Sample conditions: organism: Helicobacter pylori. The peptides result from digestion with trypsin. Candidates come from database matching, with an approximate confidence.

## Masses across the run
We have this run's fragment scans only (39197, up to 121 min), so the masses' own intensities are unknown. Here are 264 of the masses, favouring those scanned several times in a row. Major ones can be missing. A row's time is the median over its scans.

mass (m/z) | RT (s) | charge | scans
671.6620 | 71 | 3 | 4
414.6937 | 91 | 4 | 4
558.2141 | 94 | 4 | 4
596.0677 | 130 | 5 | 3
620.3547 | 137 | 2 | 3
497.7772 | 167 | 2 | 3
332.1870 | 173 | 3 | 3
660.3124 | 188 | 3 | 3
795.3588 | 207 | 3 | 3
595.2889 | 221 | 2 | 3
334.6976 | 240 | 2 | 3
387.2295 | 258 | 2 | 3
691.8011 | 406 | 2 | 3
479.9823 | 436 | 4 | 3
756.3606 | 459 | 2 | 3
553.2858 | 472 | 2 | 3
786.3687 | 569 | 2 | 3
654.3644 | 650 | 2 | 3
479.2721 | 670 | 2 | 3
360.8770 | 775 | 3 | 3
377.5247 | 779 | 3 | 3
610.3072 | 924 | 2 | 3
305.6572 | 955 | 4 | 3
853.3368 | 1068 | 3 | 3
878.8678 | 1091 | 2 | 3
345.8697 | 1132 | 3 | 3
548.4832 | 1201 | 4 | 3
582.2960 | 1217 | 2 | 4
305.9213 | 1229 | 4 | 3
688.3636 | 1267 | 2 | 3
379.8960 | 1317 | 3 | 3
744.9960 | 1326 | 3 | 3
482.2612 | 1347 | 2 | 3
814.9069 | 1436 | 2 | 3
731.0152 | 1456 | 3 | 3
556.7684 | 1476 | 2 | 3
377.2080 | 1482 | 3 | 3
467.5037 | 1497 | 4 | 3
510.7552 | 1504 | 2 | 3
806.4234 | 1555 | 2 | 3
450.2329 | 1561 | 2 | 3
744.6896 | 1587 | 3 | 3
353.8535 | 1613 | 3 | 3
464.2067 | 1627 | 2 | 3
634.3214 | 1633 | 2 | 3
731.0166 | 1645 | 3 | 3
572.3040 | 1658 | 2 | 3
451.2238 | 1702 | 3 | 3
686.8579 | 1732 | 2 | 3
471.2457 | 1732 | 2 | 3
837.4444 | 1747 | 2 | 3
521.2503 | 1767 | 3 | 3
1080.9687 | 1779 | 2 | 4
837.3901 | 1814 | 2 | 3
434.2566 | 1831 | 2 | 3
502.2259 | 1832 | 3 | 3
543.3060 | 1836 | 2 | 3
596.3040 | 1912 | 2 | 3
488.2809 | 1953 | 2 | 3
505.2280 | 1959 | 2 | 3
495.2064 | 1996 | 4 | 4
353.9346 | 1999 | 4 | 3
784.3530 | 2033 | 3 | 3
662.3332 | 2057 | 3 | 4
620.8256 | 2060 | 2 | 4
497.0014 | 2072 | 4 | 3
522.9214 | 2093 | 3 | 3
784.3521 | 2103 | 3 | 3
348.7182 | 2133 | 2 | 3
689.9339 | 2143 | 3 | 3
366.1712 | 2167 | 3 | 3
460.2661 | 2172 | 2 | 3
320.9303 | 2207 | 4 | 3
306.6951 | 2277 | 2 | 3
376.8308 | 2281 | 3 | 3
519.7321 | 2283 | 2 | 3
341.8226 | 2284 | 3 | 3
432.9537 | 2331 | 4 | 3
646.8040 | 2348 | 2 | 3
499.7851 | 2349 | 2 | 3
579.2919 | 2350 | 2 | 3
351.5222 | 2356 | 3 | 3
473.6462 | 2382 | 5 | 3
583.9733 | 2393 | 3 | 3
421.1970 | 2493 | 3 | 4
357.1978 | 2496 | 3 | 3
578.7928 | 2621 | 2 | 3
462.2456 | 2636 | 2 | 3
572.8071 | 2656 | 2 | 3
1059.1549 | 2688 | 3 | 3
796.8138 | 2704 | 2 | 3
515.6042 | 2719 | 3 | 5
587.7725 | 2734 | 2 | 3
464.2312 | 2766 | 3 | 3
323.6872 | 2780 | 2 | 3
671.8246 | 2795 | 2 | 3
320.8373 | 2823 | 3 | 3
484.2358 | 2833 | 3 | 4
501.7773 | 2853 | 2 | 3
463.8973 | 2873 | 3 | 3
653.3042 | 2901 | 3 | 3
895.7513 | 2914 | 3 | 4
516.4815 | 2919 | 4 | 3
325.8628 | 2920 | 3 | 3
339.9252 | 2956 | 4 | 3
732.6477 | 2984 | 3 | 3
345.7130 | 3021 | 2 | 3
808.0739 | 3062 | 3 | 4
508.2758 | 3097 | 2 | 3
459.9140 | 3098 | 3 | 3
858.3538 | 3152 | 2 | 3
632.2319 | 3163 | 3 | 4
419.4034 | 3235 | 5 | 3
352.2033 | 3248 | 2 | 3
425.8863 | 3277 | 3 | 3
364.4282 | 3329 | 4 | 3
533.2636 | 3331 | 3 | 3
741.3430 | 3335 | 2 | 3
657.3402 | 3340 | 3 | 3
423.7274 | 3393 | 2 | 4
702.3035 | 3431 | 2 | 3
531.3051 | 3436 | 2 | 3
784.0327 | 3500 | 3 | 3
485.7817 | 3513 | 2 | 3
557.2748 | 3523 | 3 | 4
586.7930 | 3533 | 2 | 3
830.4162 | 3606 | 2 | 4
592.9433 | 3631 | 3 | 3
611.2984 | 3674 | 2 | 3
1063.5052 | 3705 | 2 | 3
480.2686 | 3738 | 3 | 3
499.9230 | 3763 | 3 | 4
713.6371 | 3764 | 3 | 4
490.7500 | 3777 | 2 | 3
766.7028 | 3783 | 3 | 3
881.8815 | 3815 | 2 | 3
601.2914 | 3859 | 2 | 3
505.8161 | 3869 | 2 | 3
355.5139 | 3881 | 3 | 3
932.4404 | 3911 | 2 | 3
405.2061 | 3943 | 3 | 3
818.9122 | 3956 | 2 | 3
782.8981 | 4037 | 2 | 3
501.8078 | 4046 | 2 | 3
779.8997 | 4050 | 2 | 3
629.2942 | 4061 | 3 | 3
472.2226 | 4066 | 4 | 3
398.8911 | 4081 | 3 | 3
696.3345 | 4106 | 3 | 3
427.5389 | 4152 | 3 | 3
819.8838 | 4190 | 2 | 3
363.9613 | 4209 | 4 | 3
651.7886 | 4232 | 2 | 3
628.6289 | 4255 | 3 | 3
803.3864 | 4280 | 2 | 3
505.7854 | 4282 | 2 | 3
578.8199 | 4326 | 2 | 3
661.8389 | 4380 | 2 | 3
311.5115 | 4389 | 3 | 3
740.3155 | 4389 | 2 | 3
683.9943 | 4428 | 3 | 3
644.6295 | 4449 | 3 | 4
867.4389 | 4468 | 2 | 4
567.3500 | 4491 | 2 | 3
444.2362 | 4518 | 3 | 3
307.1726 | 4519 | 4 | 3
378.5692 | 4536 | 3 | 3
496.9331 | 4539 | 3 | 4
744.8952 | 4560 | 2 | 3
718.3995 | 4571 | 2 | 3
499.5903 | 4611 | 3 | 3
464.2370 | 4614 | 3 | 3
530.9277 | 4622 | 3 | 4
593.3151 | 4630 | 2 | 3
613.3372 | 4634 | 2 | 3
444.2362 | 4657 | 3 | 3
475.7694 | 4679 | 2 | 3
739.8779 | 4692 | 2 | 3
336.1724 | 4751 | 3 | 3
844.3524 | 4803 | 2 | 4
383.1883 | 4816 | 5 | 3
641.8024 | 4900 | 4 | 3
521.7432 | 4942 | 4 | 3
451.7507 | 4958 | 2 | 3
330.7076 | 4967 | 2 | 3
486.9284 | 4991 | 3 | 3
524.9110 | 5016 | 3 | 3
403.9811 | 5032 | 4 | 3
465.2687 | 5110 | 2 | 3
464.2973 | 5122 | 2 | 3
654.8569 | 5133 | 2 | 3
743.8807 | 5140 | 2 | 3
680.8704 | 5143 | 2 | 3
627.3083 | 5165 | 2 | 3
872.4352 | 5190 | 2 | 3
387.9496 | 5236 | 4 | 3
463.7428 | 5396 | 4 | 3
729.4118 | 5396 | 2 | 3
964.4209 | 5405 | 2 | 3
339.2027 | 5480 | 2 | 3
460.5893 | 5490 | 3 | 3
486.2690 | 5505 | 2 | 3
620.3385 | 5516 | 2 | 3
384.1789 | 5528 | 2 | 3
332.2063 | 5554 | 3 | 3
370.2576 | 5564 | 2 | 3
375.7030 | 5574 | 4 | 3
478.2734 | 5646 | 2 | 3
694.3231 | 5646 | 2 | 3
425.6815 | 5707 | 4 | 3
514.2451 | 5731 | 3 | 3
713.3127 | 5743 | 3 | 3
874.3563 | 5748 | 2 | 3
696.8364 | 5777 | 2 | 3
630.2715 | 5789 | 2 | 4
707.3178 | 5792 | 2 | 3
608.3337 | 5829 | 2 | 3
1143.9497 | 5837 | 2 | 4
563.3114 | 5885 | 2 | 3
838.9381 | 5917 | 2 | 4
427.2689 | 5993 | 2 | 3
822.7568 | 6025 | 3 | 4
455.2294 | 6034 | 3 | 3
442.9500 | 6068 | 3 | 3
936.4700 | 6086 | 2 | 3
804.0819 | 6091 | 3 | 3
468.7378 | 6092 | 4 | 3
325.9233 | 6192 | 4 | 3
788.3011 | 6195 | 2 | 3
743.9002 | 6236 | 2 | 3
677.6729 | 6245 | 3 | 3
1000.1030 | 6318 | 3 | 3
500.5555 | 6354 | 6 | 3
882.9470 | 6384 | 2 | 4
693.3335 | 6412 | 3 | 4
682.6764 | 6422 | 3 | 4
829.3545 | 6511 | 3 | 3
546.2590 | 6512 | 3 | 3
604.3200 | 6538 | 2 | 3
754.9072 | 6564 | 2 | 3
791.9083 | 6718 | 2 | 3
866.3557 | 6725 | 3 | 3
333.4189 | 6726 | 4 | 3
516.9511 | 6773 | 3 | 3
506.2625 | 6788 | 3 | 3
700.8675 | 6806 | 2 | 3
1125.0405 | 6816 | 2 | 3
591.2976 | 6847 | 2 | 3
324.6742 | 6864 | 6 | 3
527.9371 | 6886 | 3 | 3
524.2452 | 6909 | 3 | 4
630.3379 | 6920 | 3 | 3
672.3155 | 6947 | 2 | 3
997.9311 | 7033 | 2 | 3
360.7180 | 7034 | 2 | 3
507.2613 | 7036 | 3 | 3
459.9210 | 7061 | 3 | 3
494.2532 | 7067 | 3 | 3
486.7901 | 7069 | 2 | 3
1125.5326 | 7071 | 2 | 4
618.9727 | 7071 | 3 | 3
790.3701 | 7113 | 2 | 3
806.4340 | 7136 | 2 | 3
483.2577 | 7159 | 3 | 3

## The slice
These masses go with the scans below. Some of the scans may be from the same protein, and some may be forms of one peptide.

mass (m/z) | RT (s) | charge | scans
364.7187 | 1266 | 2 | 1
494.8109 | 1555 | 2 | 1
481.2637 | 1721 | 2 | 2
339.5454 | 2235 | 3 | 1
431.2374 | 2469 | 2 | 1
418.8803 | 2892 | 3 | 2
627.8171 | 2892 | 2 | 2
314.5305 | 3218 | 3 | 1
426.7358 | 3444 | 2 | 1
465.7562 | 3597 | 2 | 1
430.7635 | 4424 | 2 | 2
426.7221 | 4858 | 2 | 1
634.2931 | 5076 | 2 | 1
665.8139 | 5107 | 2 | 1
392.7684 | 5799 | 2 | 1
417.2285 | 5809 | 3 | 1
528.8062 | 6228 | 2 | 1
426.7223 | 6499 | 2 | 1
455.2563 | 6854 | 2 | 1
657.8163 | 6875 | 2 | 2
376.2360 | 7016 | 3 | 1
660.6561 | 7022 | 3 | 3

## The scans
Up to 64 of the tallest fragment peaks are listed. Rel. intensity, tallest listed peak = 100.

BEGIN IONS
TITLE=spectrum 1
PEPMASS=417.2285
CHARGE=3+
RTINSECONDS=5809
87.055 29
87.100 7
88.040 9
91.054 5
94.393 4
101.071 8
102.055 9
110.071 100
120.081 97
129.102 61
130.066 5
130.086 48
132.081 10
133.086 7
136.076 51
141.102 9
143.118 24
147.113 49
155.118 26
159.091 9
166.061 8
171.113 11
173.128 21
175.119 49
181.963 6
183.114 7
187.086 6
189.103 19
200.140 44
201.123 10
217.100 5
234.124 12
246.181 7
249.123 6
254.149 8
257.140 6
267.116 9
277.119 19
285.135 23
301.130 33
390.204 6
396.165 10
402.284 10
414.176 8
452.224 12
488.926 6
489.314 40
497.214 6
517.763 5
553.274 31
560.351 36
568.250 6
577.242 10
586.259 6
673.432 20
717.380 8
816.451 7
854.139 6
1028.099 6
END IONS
Ion assignments:
m/z 175.119: y1
m/z 402.284: y3
m/z 489.314: y4
m/z 560.351: y5
m/z 673.432: y6
m/z 301.130: b2
m/z 577.242: b4
m/z 390.204: int. FEI
m/z 396.165: int. HFE-18
m/z 414.176: int. HFE
m/z 102.055: imm(E)
m/z 110.071: imm(H)
m/z 120.081: imm(F)
m/z 136.076: imm(Y)
ID: YHFEIASVKR
Match confidence: almost certain
Could also be: none found
Protein: Glycine--tRNA ligase alpha subunit (glyQ, A0AB37UZK2)

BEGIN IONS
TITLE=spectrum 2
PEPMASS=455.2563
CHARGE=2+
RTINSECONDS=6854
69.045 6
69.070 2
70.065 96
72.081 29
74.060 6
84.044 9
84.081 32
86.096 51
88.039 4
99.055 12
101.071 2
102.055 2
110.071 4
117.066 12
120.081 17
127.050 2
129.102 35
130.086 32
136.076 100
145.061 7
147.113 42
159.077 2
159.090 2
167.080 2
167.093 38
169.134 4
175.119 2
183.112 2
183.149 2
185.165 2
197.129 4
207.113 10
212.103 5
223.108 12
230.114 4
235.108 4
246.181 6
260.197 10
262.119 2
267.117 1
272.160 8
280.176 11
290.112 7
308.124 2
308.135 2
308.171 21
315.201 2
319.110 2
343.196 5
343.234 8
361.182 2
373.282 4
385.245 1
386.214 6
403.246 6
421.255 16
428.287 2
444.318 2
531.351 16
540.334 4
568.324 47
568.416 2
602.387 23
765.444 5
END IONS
Ion assignments:
m/z 147.113: y1
m/z 260.197: y2
m/z 373.282: y3
m/z 444.318: y4
m/z 531.351: y5
m/z 602.387: y6
m/z 765.444: y7
m/z 145.061: b2
m/z 308.124: b3
m/z 129.102: y1-18
m/z 130.086: y1-17
m/z 127.050: b2-18
m/z 290.112: b3-18
m/z 117.066: a2
m/z 212.103: int. ASA-18
m/z 230.114: int. ASA
m/z 272.160: int. SAL
m/z 343.196: int. ASAL
m/z 385.245: int. SALL
m/z 84.081: imm(K-17)
m/z 86.096: imm(L/I)
m/z 136.076: imm(Y)
ID: GSYASALLK
Match confidence: almost certain
Could also be: none found
Protein: tRNA pseudouridine synthase D (truD, P55985)

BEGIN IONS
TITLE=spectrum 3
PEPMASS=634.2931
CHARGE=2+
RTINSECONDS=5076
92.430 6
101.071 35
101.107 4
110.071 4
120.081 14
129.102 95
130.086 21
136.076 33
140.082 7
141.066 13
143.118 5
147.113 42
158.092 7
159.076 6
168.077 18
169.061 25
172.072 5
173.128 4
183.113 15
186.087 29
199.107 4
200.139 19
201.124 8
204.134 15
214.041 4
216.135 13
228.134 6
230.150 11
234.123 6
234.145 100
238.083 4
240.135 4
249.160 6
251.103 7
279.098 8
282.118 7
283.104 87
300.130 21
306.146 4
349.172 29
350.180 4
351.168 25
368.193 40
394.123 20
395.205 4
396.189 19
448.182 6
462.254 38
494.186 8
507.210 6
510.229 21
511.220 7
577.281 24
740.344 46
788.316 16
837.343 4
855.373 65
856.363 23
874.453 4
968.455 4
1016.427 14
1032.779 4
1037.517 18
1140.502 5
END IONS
Ion assignments:
m/z 147.113: y1
m/z 234.145: y2
m/z 349.172: y3
m/z 462.254: y4
m/z 577.281: y5
m/z 740.344: y6
m/z 855.373: y7
m/z 968.455: y8
m/z 186.087: b2
m/z 300.130: b3
m/z 129.102: y1-18
m/z 130.086: y1-17
m/z 216.135: y2-18
m/z 168.077: b2-18
m/z 169.061: b2-17
m/z 282.118: b3-18
m/z 283.104: b3-17
m/z 395.205: b4-18
m/z 396.189: b4-17
m/z 510.229: b5-18
m/z 788.316: b7-18
m/z 1016.427: b9-18
m/z 101.071: a1
m/z 158.092: a2
m/z 172.072: int. GN
m/z 200.139: int. NI-28
m/z 228.134: int. NI
m/z 251.103: int. DY-28
m/z 279.098: int. DY
m/z 394.123: int. DYD
m/z 507.210: int. IDYD
m/z 101.107: imm(K)
m/z 136.076: imm(Y)
ID: QGNIDYDLDSK
Match confidence: almost certain
Could also be: none found
Protein: Anthranilate synthase component 1 (trpE, O25869)

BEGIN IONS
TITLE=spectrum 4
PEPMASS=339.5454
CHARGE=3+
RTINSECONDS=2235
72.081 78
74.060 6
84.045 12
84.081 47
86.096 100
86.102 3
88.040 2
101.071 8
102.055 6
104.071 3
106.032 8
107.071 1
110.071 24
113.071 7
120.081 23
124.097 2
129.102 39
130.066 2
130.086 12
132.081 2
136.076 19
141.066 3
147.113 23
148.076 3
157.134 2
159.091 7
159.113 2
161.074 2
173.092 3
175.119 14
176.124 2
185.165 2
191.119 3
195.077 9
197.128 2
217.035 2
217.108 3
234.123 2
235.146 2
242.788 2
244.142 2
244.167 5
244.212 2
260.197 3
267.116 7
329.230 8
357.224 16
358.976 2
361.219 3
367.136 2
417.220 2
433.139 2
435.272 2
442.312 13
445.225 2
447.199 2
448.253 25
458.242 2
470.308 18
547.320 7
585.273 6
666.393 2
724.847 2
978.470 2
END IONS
Ion assignments:
m/z 175.119: y1
m/z 361.219: y3
m/z 448.253: y4
m/z 547.320: y5
m/z 244.142: b2
m/z 357.224: b3
m/z 470.308: b4
m/z 329.230: a3
m/z 442.312: a4
m/z 72.081: imm(V)
m/z 86.096: imm(L/I)
m/z 176.124: y1 isotope
ID: RSLIVSSVR
Match confidence: almost certain
Could also be: none found
Protein: Lysine--tRNA ligase (lysS, P56126)

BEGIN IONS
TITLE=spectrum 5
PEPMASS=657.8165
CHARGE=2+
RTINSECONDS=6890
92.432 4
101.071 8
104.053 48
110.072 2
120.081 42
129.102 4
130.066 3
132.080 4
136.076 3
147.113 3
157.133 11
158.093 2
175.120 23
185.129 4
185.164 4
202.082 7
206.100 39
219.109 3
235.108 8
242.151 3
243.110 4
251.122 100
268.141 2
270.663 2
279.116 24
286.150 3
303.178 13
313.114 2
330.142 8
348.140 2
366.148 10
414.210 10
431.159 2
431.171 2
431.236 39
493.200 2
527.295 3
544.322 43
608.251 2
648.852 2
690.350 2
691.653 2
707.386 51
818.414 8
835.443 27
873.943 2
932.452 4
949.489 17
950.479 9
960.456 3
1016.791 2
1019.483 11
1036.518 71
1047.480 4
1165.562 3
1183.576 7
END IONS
Ion assignments:
m/z 175.120: y1
m/z 303.178: y2
m/z 431.236: y3
m/z 544.322: y4
m/z 707.386: y5
m/z 835.443: y6
m/z 949.489: y7
m/z 1036.518: y8
m/z 1183.576: y9
m/z 279.116: b2
m/z 366.148: b3
m/z 608.251: b5
m/z 158.093: y1-17
m/z 286.150: y2-17
m/z 414.210: y3-17
m/z 527.295: y4-17
m/z 818.414: y6-17
m/z 932.452: y7-17
m/z 1019.483: y8-17
m/z 348.140: b3-18
m/z 251.122: a2
m/z 202.082: int. SN
m/z 235.108: int. FS
m/z 242.151: int. IQ
m/z 243.110: int. NQ
m/z 330.142: int. SNQ
m/z 101.071: imm(Q)
m/z 104.053: imm(M)
m/z 120.081: imm(F)
m/z 136.076: imm(Y)
ID: MFSNQYIQQR
Match confidence: almost certain
Could also be: none found
Protein: Lysine--tRNA ligase (lysS, P56126)

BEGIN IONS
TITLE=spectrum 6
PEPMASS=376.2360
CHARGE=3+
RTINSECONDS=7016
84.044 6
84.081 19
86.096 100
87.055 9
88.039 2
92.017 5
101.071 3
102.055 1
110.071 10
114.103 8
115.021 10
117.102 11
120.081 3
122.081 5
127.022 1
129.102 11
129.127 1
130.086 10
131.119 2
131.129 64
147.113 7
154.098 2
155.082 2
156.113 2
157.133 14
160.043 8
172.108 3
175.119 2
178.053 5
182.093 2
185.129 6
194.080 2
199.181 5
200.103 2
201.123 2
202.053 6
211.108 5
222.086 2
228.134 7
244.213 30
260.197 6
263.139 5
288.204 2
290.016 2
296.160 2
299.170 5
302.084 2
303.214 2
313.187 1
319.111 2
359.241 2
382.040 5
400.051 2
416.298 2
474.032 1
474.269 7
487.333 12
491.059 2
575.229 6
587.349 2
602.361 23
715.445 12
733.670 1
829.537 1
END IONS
Ion assignments:
m/z 147.113: y1
m/z 303.214: y2
m/z 416.298: y3
m/z 487.333: y4
m/z 602.361: y5
m/z 715.445: y6
m/z 228.134: b2
m/z 299.170: b3
m/z 129.102: y1-18
m/z 130.086: y1-17
m/z 211.108: b2-17
m/z 313.187: int. QAL
m/z 84.044: imm(Q-17)
m/z 84.081: imm(K-17)
m/z 86.096: imm(L/I)
m/z 88.039: imm(D)
m/z 101.071: imm(Q)
ID: VQALIDAIRK
Match confidence: almost certain
Could also be: none found
Protein: a variant or close relative of Anthranilate synthase component 1 (trpE, O25869)

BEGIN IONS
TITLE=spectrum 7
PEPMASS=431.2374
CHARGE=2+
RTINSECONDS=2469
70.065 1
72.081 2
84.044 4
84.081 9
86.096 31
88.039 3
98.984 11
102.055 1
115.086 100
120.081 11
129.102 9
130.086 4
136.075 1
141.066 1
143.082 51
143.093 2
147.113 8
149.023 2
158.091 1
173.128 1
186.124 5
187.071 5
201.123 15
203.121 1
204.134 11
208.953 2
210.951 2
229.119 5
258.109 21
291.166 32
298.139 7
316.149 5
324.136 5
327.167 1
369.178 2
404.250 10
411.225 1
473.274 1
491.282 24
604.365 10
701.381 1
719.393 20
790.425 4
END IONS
Ion assignments:
m/z 147.113: y1
m/z 204.134: y2
m/z 291.166: y3
m/z 404.250: y4
m/z 491.282: y5
m/z 604.365: y6
m/z 719.393: y7
m/z 790.425: y8
m/z 143.082: b2
m/z 258.109: b3
m/z 129.102: y1-18
m/z 130.086: y1-17
m/z 186.124: y2-18
m/z 473.274: y5-18
m/z 701.381: y7-18
m/z 115.086: a2
m/z 173.128: int. LS-28
m/z 187.071: int. AD
m/z 201.123: int. LS
m/z 229.119: int. DL
m/z 298.139: int. DLS-18
m/z 316.149: int. DLS
m/z 84.081: imm(K-17)
m/z 86.096: imm(L/I)
m/z 88.039: imm(D)
ID: AADLSLSGK
Match confidence: almost certain
Could also be: none found
Protein: Penicillin-binding protein activator LpoB (lpoB, A0AB37UYN0)

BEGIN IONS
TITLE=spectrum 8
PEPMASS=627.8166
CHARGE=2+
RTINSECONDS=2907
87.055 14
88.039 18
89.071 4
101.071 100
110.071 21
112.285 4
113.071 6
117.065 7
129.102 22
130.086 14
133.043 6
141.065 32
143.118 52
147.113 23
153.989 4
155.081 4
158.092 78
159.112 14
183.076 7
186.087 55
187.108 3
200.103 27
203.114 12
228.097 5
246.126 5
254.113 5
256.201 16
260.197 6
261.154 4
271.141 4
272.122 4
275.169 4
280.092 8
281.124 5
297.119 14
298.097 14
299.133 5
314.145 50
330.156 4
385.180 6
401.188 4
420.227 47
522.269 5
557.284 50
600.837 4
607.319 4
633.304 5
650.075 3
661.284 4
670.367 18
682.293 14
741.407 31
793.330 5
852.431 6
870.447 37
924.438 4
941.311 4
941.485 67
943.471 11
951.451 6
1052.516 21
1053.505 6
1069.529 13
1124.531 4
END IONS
Ion assignments:
m/z 147.113: y1
m/z 260.197: y2
m/z 420.227: y3
m/z 557.284: y4
m/z 670.367: y5
m/z 741.407: y6
m/z 870.447: y7
m/z 941.485: y8
m/z 186.087: b2
m/z 314.145: b3
m/z 385.180: b4
m/z 129.102: y1-18
m/z 130.086: y1-17
m/z 852.431: y7-18
m/z 1052.516: y9-17
m/z 297.119: b3-17
m/z 87.055: a1
m/z 158.092: a2
m/z 200.103: int. AQ
m/z 254.113: int. AEA-18
m/z 271.141: int. AQA
m/z 272.122: int. AEA
m/z 298.097: int. HC(cam)
m/z 101.071: imm(Q)
m/z 110.071: imm(H)
m/z 133.043: imm(C(cam))
ID: NAQAEALHC(cam)LK
Match confidence: almost certain
Could also be: none found
Protein: Glycine--tRNA ligase alpha subunit (glyQ, A0AB37UZK2)

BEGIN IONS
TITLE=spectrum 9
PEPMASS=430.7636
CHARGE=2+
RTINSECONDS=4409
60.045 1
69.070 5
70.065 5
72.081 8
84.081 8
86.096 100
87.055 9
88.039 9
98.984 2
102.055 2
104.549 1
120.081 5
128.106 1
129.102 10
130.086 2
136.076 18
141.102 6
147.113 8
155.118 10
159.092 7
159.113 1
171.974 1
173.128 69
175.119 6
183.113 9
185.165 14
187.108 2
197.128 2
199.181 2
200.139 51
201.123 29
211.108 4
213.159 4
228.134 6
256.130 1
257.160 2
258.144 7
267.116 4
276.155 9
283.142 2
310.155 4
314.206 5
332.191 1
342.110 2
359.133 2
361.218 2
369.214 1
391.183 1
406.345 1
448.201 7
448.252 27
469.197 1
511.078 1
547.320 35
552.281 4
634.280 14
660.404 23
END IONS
Relative to scan 4, the neutral mass is about 156.10 Da lighter. The peaks in common include that scan's y1, y3, y4 and y5. Shifted by that mass: that scan's b3 to 201.123 (b2 here), b4 to 314.206 (b3 here).
Ion assignments:
m/z 175.119: y1
m/z 361.218: y3
m/z 448.252: y4
m/z 547.320: y5
m/z 660.404: y6
m/z 201.123: b2
m/z 314.206: b3
m/z 257.160: y2-17
m/z 183.113: b2-18
m/z 60.045: a1
m/z 173.128: a2
m/z 159.113: int. VS-28
m/z 185.165: int. IV-28
m/z 187.108: int. VS
m/z 213.159: int. IV
m/z 72.081: imm(V)
m/z 86.096: imm(L/I)
ID: SLIVSSVR
Match confidence: almost certain
Could also be: none found
Protein: Lysine--tRNA ligase (lysS, P56126)

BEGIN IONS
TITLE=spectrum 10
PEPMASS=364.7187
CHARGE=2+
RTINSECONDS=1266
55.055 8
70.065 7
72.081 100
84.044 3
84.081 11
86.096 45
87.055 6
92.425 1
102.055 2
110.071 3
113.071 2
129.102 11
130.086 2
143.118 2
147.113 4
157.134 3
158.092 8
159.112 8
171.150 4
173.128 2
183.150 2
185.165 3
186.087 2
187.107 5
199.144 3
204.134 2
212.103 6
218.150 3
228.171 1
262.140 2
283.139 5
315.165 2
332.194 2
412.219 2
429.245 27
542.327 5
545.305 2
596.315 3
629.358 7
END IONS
Ion assignments:
m/z 147.113: y1
m/z 218.150: y2
m/z 332.194: y3
m/z 429.245: y4
m/z 542.327: y5
m/z 629.358: y6
m/z 187.107: b2
m/z 129.102: y1-18
m/z 130.086: y1-17
m/z 315.165: y3-17
m/z 412.219: y4-17
m/z 159.112: a2
m/z 158.092: int. NA-28
m/z 186.087: int. NA
m/z 212.103: int. PN
m/z 283.139: int. PNA
m/z 70.065: imm(P)
m/z 72.081: imm(V)
m/z 84.081: imm(K-17)
m/z 86.096: imm(L/I)
m/z 87.055: imm(N)
ID: VSLPNAK
Match confidence: almost certain
Could also be: none found
Protein: Biopolymer transport protein ExbD (exbD, A0A1Q2QV09)

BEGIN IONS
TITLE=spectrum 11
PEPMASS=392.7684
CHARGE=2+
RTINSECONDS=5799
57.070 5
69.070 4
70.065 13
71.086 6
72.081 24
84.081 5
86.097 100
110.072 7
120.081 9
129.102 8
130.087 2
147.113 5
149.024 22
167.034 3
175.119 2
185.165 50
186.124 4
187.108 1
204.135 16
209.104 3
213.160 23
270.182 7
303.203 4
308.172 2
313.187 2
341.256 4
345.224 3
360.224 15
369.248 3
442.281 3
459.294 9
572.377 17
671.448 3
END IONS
Ion assignments:
m/z 147.113: y1
m/z 204.135: y2
m/z 303.203: y3
m/z 360.224: y4
m/z 459.294: y5
m/z 572.377: y6
m/z 671.448: y7
m/z 213.160: b2
m/z 129.102: y1-18
m/z 130.087: y1-17
m/z 186.124: y2-18
m/z 187.108: y2-17
m/z 185.165: a2
m/z 270.182: int. IVG
m/z 313.187: int. VGVG
m/z 369.248: int. VIVG
m/z 72.081: imm(V)
m/z 84.081: imm(K-17)
m/z 86.097: imm(L/I)
ID: LVIVGVGK
Match confidence: almost certain
Could also be: none found
Protein: KpsF/GutQ family sugar-phosphate isomerase (F7218_07120, A0A7K1P1P6) (or a close relative)

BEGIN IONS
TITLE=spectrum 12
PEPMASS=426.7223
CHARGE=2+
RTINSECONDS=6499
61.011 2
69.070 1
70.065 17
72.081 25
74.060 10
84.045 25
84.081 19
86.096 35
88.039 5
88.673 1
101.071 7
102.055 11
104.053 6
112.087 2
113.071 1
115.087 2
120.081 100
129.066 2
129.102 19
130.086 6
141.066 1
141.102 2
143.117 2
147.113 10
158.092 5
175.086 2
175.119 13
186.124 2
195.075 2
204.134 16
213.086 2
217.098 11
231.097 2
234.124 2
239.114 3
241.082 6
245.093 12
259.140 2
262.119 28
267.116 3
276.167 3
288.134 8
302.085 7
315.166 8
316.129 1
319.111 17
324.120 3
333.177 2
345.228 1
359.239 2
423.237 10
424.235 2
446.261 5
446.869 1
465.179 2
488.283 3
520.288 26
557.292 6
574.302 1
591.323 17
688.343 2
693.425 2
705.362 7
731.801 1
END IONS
Ion assignments:
m/z 175.119: y1
m/z 276.167: y2
m/z 423.237: y3
m/z 520.288: y4
m/z 591.323: y5
m/z 705.362: y6
m/z 262.119: b2
m/z 158.092: y1-17
m/z 259.140: y2-17
m/z 574.302: y5-17
m/z 688.343: y6-17
m/z 245.093: b2-17
m/z 316.129: b3-17
m/z 234.124: a2
m/z 70.065: imm(P)
m/z 74.060: imm(T)
m/z 112.087: imm(R-17)
m/z 120.081: imm(F)
ID: FNAPFTR
Match confidence: almost certain
Could also be: none found
Protein: Replicative DNA helicase DnaB (dnaB, O25916)

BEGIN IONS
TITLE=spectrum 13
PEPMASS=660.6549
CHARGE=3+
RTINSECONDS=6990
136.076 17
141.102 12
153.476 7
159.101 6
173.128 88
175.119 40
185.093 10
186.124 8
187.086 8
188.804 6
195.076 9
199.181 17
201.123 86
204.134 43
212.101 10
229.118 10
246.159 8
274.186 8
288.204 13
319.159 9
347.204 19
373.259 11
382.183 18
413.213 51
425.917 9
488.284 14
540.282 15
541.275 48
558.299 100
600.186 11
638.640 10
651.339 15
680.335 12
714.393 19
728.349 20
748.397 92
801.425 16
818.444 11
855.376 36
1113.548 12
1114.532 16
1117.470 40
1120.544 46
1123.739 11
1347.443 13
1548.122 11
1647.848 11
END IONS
Ion assignments: no assignments
ID: no reliable match

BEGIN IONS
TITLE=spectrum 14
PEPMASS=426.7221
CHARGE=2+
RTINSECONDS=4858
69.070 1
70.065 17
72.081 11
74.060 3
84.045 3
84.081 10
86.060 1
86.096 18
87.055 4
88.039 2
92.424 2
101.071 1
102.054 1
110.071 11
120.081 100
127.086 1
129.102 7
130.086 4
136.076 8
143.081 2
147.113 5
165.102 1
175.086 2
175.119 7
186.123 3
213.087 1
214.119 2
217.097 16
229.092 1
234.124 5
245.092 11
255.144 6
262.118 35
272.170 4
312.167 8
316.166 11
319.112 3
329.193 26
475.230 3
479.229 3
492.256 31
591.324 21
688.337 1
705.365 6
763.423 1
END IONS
The same precursor as scan 12, but 27 min earlier. Shared peaks include scan 12's b2, y1, y5 and y6.
Ion assignments:
m/z 175.119: y1
m/z 591.324: y5
m/z 705.365: y6
m/z 262.118: b2
m/z 688.337: y6-17
m/z 245.092: b2-17
m/z 234.124: a2
m/z 316.166: int. APF
m/z 70.065: imm(P)
m/z 74.060: imm(T)
m/z 87.055: imm(N)
m/z 120.081: imm(F)
ID: FNAPFTR
Match confidence: more likely than not
Could also be: none found
Protein: Replicative DNA helicase DnaB (dnaB, O25916), if the peptide is right

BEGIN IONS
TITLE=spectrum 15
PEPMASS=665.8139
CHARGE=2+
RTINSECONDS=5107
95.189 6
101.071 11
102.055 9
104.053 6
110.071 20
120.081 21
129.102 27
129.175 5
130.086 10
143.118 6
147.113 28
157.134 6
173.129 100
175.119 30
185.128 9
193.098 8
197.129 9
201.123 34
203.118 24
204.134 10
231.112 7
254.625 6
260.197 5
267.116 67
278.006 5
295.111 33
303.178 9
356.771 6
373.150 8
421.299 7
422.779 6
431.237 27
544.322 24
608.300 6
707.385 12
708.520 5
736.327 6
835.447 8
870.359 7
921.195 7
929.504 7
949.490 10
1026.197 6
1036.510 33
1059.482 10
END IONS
Compared with scan 5, the neutral mass is about 15.99 Da heavier. Shared peaks include that scan's y1, y2, y3, y4, y5, y6, y7 and y8. Moved by the same mass: that scan's b2 to 295.111.
Ion assignments:
m/z 175.119: y1
m/z 303.178: y2
m/z 431.237: y3
m/z 544.322: y4
m/z 707.385: y5
m/z 835.447: y6
m/z 949.490: y7
m/z 1036.510: y8
m/z 295.111: b2
m/z 231.112: b2-64
m/z 267.116: a2
m/z 101.071: imm(Q)
m/z 104.053: imm(M)
m/z 120.081: imm(F)
ID: M(ox)FSNQYIQQR
Match confidence: almost certain
Could also be: none found
Protein: Lysine--tRNA ligase (lysS, P56126)

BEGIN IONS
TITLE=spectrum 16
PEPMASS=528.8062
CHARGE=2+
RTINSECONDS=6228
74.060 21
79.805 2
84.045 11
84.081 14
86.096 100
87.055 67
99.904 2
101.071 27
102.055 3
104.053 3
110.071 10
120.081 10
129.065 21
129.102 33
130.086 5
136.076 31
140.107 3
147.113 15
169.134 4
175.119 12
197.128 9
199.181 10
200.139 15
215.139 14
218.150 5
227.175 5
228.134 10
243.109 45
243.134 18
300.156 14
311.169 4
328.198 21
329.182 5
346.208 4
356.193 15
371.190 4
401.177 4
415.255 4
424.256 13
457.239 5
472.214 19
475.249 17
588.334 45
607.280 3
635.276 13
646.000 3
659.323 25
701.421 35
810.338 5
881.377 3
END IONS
Ion assignments:
m/z 147.113: y1
m/z 218.150: y2
m/z 346.208: y3
m/z 475.249: y4
m/z 588.334: y5
m/z 701.421: y6
m/z 129.065: b2
m/z 243.109: b3
m/z 356.193: b4
m/z 129.102: y1-18
m/z 130.086: y1-17
m/z 200.139: y2-18
m/z 328.198: y3-18
m/z 329.182: y3-17
m/z 457.239: y4-18
m/z 101.071: a2
m/z 199.181: int. LI-28
m/z 215.139: int. LE-28
m/z 227.175: int. LI
m/z 228.134: int. NL
m/z 243.134: int. LE
m/z 371.190: int. LEQ
m/z 84.045: imm(E-18)
m/z 84.081: imm(K-17)
m/z 86.096: imm(L/I)
m/z 87.055: imm(N)
m/z 102.055: imm(E)
ID: GANLILEQAK
Match confidence: almost certain
Could also be: none found
Protein: Cation:proton antiporter (F7218_01735, A0A0L0Q4Y5)

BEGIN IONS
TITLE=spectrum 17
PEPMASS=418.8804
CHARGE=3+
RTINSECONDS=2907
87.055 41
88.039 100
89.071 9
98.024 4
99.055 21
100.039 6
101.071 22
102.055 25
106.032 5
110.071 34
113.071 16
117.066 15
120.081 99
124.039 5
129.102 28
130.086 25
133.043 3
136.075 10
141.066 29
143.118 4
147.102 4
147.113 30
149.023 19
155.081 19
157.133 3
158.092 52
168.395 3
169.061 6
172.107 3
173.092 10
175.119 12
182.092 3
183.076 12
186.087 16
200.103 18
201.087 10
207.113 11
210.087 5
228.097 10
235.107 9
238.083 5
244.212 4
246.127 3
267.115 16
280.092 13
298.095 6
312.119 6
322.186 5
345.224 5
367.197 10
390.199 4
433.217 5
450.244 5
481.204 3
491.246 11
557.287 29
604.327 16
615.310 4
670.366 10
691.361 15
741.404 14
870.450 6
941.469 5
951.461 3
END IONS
Same neutral mass as scan 8, in a different charge state and at about the same time. Recurring here: that scan's b2, y1, y4, y5, y6, y7 and y8.
Ion assignments:
m/z 147.113: y1
m/z 557.287: y4
m/z 670.366: y5
m/z 741.404: y6
m/z 870.450: y7
m/z 941.469: y8
m/z 186.087: b2
m/z 129.102: y1-18
m/z 130.086: y1-17
m/z 169.061: b2-17
m/z 87.055: a1
m/z 158.092: a2
m/z 322.186: int. ALH
m/z 101.071: imm(Q)
m/z 102.055: imm(E)
m/z 110.071: imm(H)
m/z 133.043: imm(C(cam))
ID: NAQAEALHC(cam)LK
Match confidence: almost certain
Could also be: none found
Protein: Glycine--tRNA ligase alpha subunit (glyQ, A0AB37UZK2)

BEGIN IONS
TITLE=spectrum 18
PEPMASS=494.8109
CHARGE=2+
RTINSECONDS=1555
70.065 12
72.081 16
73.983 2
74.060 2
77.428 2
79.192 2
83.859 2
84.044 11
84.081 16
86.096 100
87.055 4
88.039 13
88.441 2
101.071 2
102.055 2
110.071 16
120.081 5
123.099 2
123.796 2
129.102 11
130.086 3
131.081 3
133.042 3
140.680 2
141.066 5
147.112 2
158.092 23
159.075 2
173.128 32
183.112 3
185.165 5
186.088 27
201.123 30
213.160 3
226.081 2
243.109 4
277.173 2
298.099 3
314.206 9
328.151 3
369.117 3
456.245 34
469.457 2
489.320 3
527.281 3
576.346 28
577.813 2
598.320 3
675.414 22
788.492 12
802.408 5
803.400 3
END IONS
Compared with scan 9, this peptide measures about 128.09 Da heavier. Shared peaks include that scan's b2 and b3. Shifted by that mass: that scan's y3 to 489.320 (y4 here), y4 to 576.346 (y5 here), y5 to 675.414 (y6 here), y6 to 788.492 (y7 here).
Ion assignments:
m/z 147.112: y1
m/z 489.320: y4
m/z 576.346: y5
m/z 675.414: y6
m/z 788.492: y7
m/z 201.123: b2
m/z 314.206: b3
m/z 129.102: y1-18
m/z 130.086: y1-17
m/z 183.112: b2-18
m/z 173.128: a2
m/z 185.165: int. IV-28
m/z 213.160: int. IV
m/z 72.081: imm(V)
m/z 84.081: imm(K-17)
m/z 86.096: imm(L/I)
ID: SLIVSSVRK
Match confidence: almost certain
Could also be: none found
Protein: Lysine--tRNA ligase (lysS, P56126)
Looks chimeric with: NAGFAAPPDK [z=2] - b2 186.088, b3 243.109, y4 456.245, y5 527.281, y6 598.320, y8 802.408

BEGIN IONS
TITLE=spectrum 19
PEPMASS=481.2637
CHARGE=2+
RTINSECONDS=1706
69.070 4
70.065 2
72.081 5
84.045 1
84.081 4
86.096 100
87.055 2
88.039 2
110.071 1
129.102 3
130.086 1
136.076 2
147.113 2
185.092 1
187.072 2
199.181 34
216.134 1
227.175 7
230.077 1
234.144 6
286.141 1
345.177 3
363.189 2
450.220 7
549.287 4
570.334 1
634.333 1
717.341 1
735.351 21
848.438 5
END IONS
Ion assignments:
m/z 147.113: y1
m/z 234.144: y2
m/z 363.189: y3
m/z 450.220: y4
m/z 549.287: y5
m/z 735.351: y7
m/z 848.438: y8
m/z 227.175: b2
m/z 129.102: y1-18
m/z 130.086: y1-17
m/z 216.134: y2-18
m/z 345.177: y3-18
m/z 717.341: y7-18
m/z 199.181: a2
m/z 187.072: int. GE
m/z 286.141: int. GEV
m/z 72.081: imm(V)
m/z 84.045: imm(E-18)
m/z 84.081: imm(K-17)
m/z 86.096: imm(L/I)
ID: ILGEVSESK
Match confidence: almost certain
Could also be: none found
Protein: GMP synthase [glutamine-hydrolyzing] (guaA, A0A7K1P1P9)

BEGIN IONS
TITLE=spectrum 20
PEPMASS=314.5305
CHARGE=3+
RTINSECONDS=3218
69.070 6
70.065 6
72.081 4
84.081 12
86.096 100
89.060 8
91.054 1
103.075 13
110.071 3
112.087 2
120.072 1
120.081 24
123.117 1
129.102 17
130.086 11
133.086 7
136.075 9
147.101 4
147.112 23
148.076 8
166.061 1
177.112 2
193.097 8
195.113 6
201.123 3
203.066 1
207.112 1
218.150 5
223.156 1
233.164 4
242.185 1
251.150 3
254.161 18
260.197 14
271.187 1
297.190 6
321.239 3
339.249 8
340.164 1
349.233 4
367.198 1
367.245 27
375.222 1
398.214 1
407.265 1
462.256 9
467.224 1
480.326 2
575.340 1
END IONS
Ion assignments:
m/z 147.112: y1
m/z 260.197: y2
m/z 375.222: y3
m/z 462.256: y4
m/z 575.340: y5
m/z 254.161: b2
m/z 367.245: b3
m/z 480.326: b4
m/z 129.102: y1-18
m/z 130.086: y1-17
m/z 242.185: y2-18
m/z 349.233: b3-18
m/z 339.249: a3
m/z 201.123: int. LS
m/z 203.066: int. SD
m/z 70.065: imm(P)
m/z 84.081: imm(K-17)
m/z 86.096: imm(L/I)
m/z 112.087: imm(R-17)
ID: RPILSDIK
Match confidence: almost certain
Could also be: none found
Protein: Replicative DNA helicase DnaB (dnaB, O25916)

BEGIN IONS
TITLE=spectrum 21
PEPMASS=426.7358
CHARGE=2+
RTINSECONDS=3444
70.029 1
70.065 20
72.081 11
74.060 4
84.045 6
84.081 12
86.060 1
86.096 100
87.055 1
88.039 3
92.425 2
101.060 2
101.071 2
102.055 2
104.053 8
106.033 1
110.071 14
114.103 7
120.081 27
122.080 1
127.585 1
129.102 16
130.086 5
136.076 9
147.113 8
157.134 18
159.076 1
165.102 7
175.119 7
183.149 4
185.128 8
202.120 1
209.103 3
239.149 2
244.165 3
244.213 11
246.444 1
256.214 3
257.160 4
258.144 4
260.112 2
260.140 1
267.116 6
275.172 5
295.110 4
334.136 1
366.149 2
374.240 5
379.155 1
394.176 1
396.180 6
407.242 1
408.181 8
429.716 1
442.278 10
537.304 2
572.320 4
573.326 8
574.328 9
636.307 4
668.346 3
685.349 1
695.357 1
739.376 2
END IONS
Ion assignments:
m/z 147.113: y1
m/z 275.172: y2
m/z 374.240: y3
m/z 537.304: y4
m/z 668.346: y5
m/z 739.376: y6
m/z 185.128: b2
m/z 129.102: y1-18
m/z 130.086: y1-17
m/z 257.160: y2-18
m/z 258.144: y2-17
m/z 157.134: a2
m/z 267.116: int. MY-28
m/z 295.110: int. MY
m/z 366.149: int. AMY
m/z 72.081: imm(V)
m/z 84.045: imm(Q-17)
m/z 84.081: imm(K-17)
m/z 86.096: imm(L/I)
m/z 101.071: imm(Q)
m/z 104.053: imm(M)
m/z 136.076: imm(Y)
ID: LAMYVQK
Match confidence: almost certain
Could also be: none found
Protein: Glycine--tRNA ligase alpha subunit (glyQ, A0AB37UZK2)

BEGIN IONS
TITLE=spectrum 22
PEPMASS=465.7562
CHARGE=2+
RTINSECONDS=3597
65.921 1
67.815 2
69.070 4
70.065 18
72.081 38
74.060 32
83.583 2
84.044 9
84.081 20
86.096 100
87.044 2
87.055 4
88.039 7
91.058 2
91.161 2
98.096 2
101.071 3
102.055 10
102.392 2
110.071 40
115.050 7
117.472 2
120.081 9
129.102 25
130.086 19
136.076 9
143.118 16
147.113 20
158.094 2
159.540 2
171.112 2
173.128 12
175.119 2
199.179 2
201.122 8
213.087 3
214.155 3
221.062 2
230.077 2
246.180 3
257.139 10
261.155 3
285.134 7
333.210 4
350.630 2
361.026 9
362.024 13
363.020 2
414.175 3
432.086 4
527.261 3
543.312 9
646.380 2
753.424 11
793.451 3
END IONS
Ion assignments:
m/z 147.113: y1
m/z 246.180: y2
m/z 333.210: y3
m/z 646.380: y6
m/z 793.451: y7
m/z 285.134: b2
m/z 414.175: b3
m/z 527.261: b4
m/z 129.102: y1-18
m/z 130.086: y1-17
m/z 257.139: a2
m/z 72.081: imm(V)
m/z 84.044: imm(E-18)
m/z 84.081: imm(K-17)
m/z 86.096: imm(L/I)
m/z 102.055: imm(E)
m/z 110.071: imm(H)
m/z 120.081: imm(F)
ID: HFEIASVK
Match confidence: almost certain
Could also be: none found
Protein: Glycine--tRNA ligase alpha subunit (glyQ, A0AB37UZK2)

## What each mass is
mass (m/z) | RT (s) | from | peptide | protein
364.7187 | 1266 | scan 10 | VSLPNAK | exbD
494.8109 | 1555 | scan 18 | SLIVSSVRK | lysS
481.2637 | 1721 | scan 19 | ILGEVSESK | guaA
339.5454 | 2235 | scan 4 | RSLIVSSVR | lysS
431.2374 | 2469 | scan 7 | AADLSLSGK | lpoB
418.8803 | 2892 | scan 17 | NAQAEALHC(cam)LK | glyQ
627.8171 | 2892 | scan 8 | NAQAEALHC(cam)LK | glyQ
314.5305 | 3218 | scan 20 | RPILSDIK | dnaB
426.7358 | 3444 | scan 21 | LAMYVQK | glyQ
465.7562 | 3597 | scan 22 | HFEIASVK | glyQ
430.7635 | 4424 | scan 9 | SLIVSSVR | lysS
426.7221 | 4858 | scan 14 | FNAPFTR (uncertain) | dnaB, if the peptide is right
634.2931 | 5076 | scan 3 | QGNIDYDLDSK | trpE
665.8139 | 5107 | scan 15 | M(ox)FSNQYIQQR | lysS
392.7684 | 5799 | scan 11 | LVIVGVGK | KpsF/GutQ family sugar-phosphate isomerase (A0A7K1P1P6) (or a close relative)
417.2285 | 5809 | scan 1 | YHFEIASVKR | glyQ
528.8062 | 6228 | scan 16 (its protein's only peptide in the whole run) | GANLILEQAK | Cation:proton antiporter (A0A0L0Q4Y5) (rests on one peptide)
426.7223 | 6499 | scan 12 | FNAPFTR | dnaB
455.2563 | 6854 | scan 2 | GSYASALLK | truD
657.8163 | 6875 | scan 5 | MFSNQYIQQR | lysS
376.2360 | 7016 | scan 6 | VQALIDAIRK | a variant or close relative of trpE
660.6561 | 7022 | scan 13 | unknown | -

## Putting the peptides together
- Scans 1, 8, 17, 21 and 22: 4 peptides of Glycine--tRNA ligase alpha subunit (glyQ, A0AB37UZK2). These scans cover residues 165-171, 204-213 and 220-230 of its 298 residues.
- Scans 3 and 6: 2 peptides of Anthranilate synthase component 1 (trpE, O25869) or of its close relatives.
- Scans 4, 5, 9, 15 and 18: 4 peptides of Lysine--tRNA ligase (lysS, P56126). These scans cover residues 1-10 and 176-185 of its 501 residues.
- Scans 12 and 20: 2 peptides of Replicative DNA helicase DnaB (dnaB, O25916). These scans cover residues 366-373 and 457-463 of its 488 residues. Scan 14 may belong here too.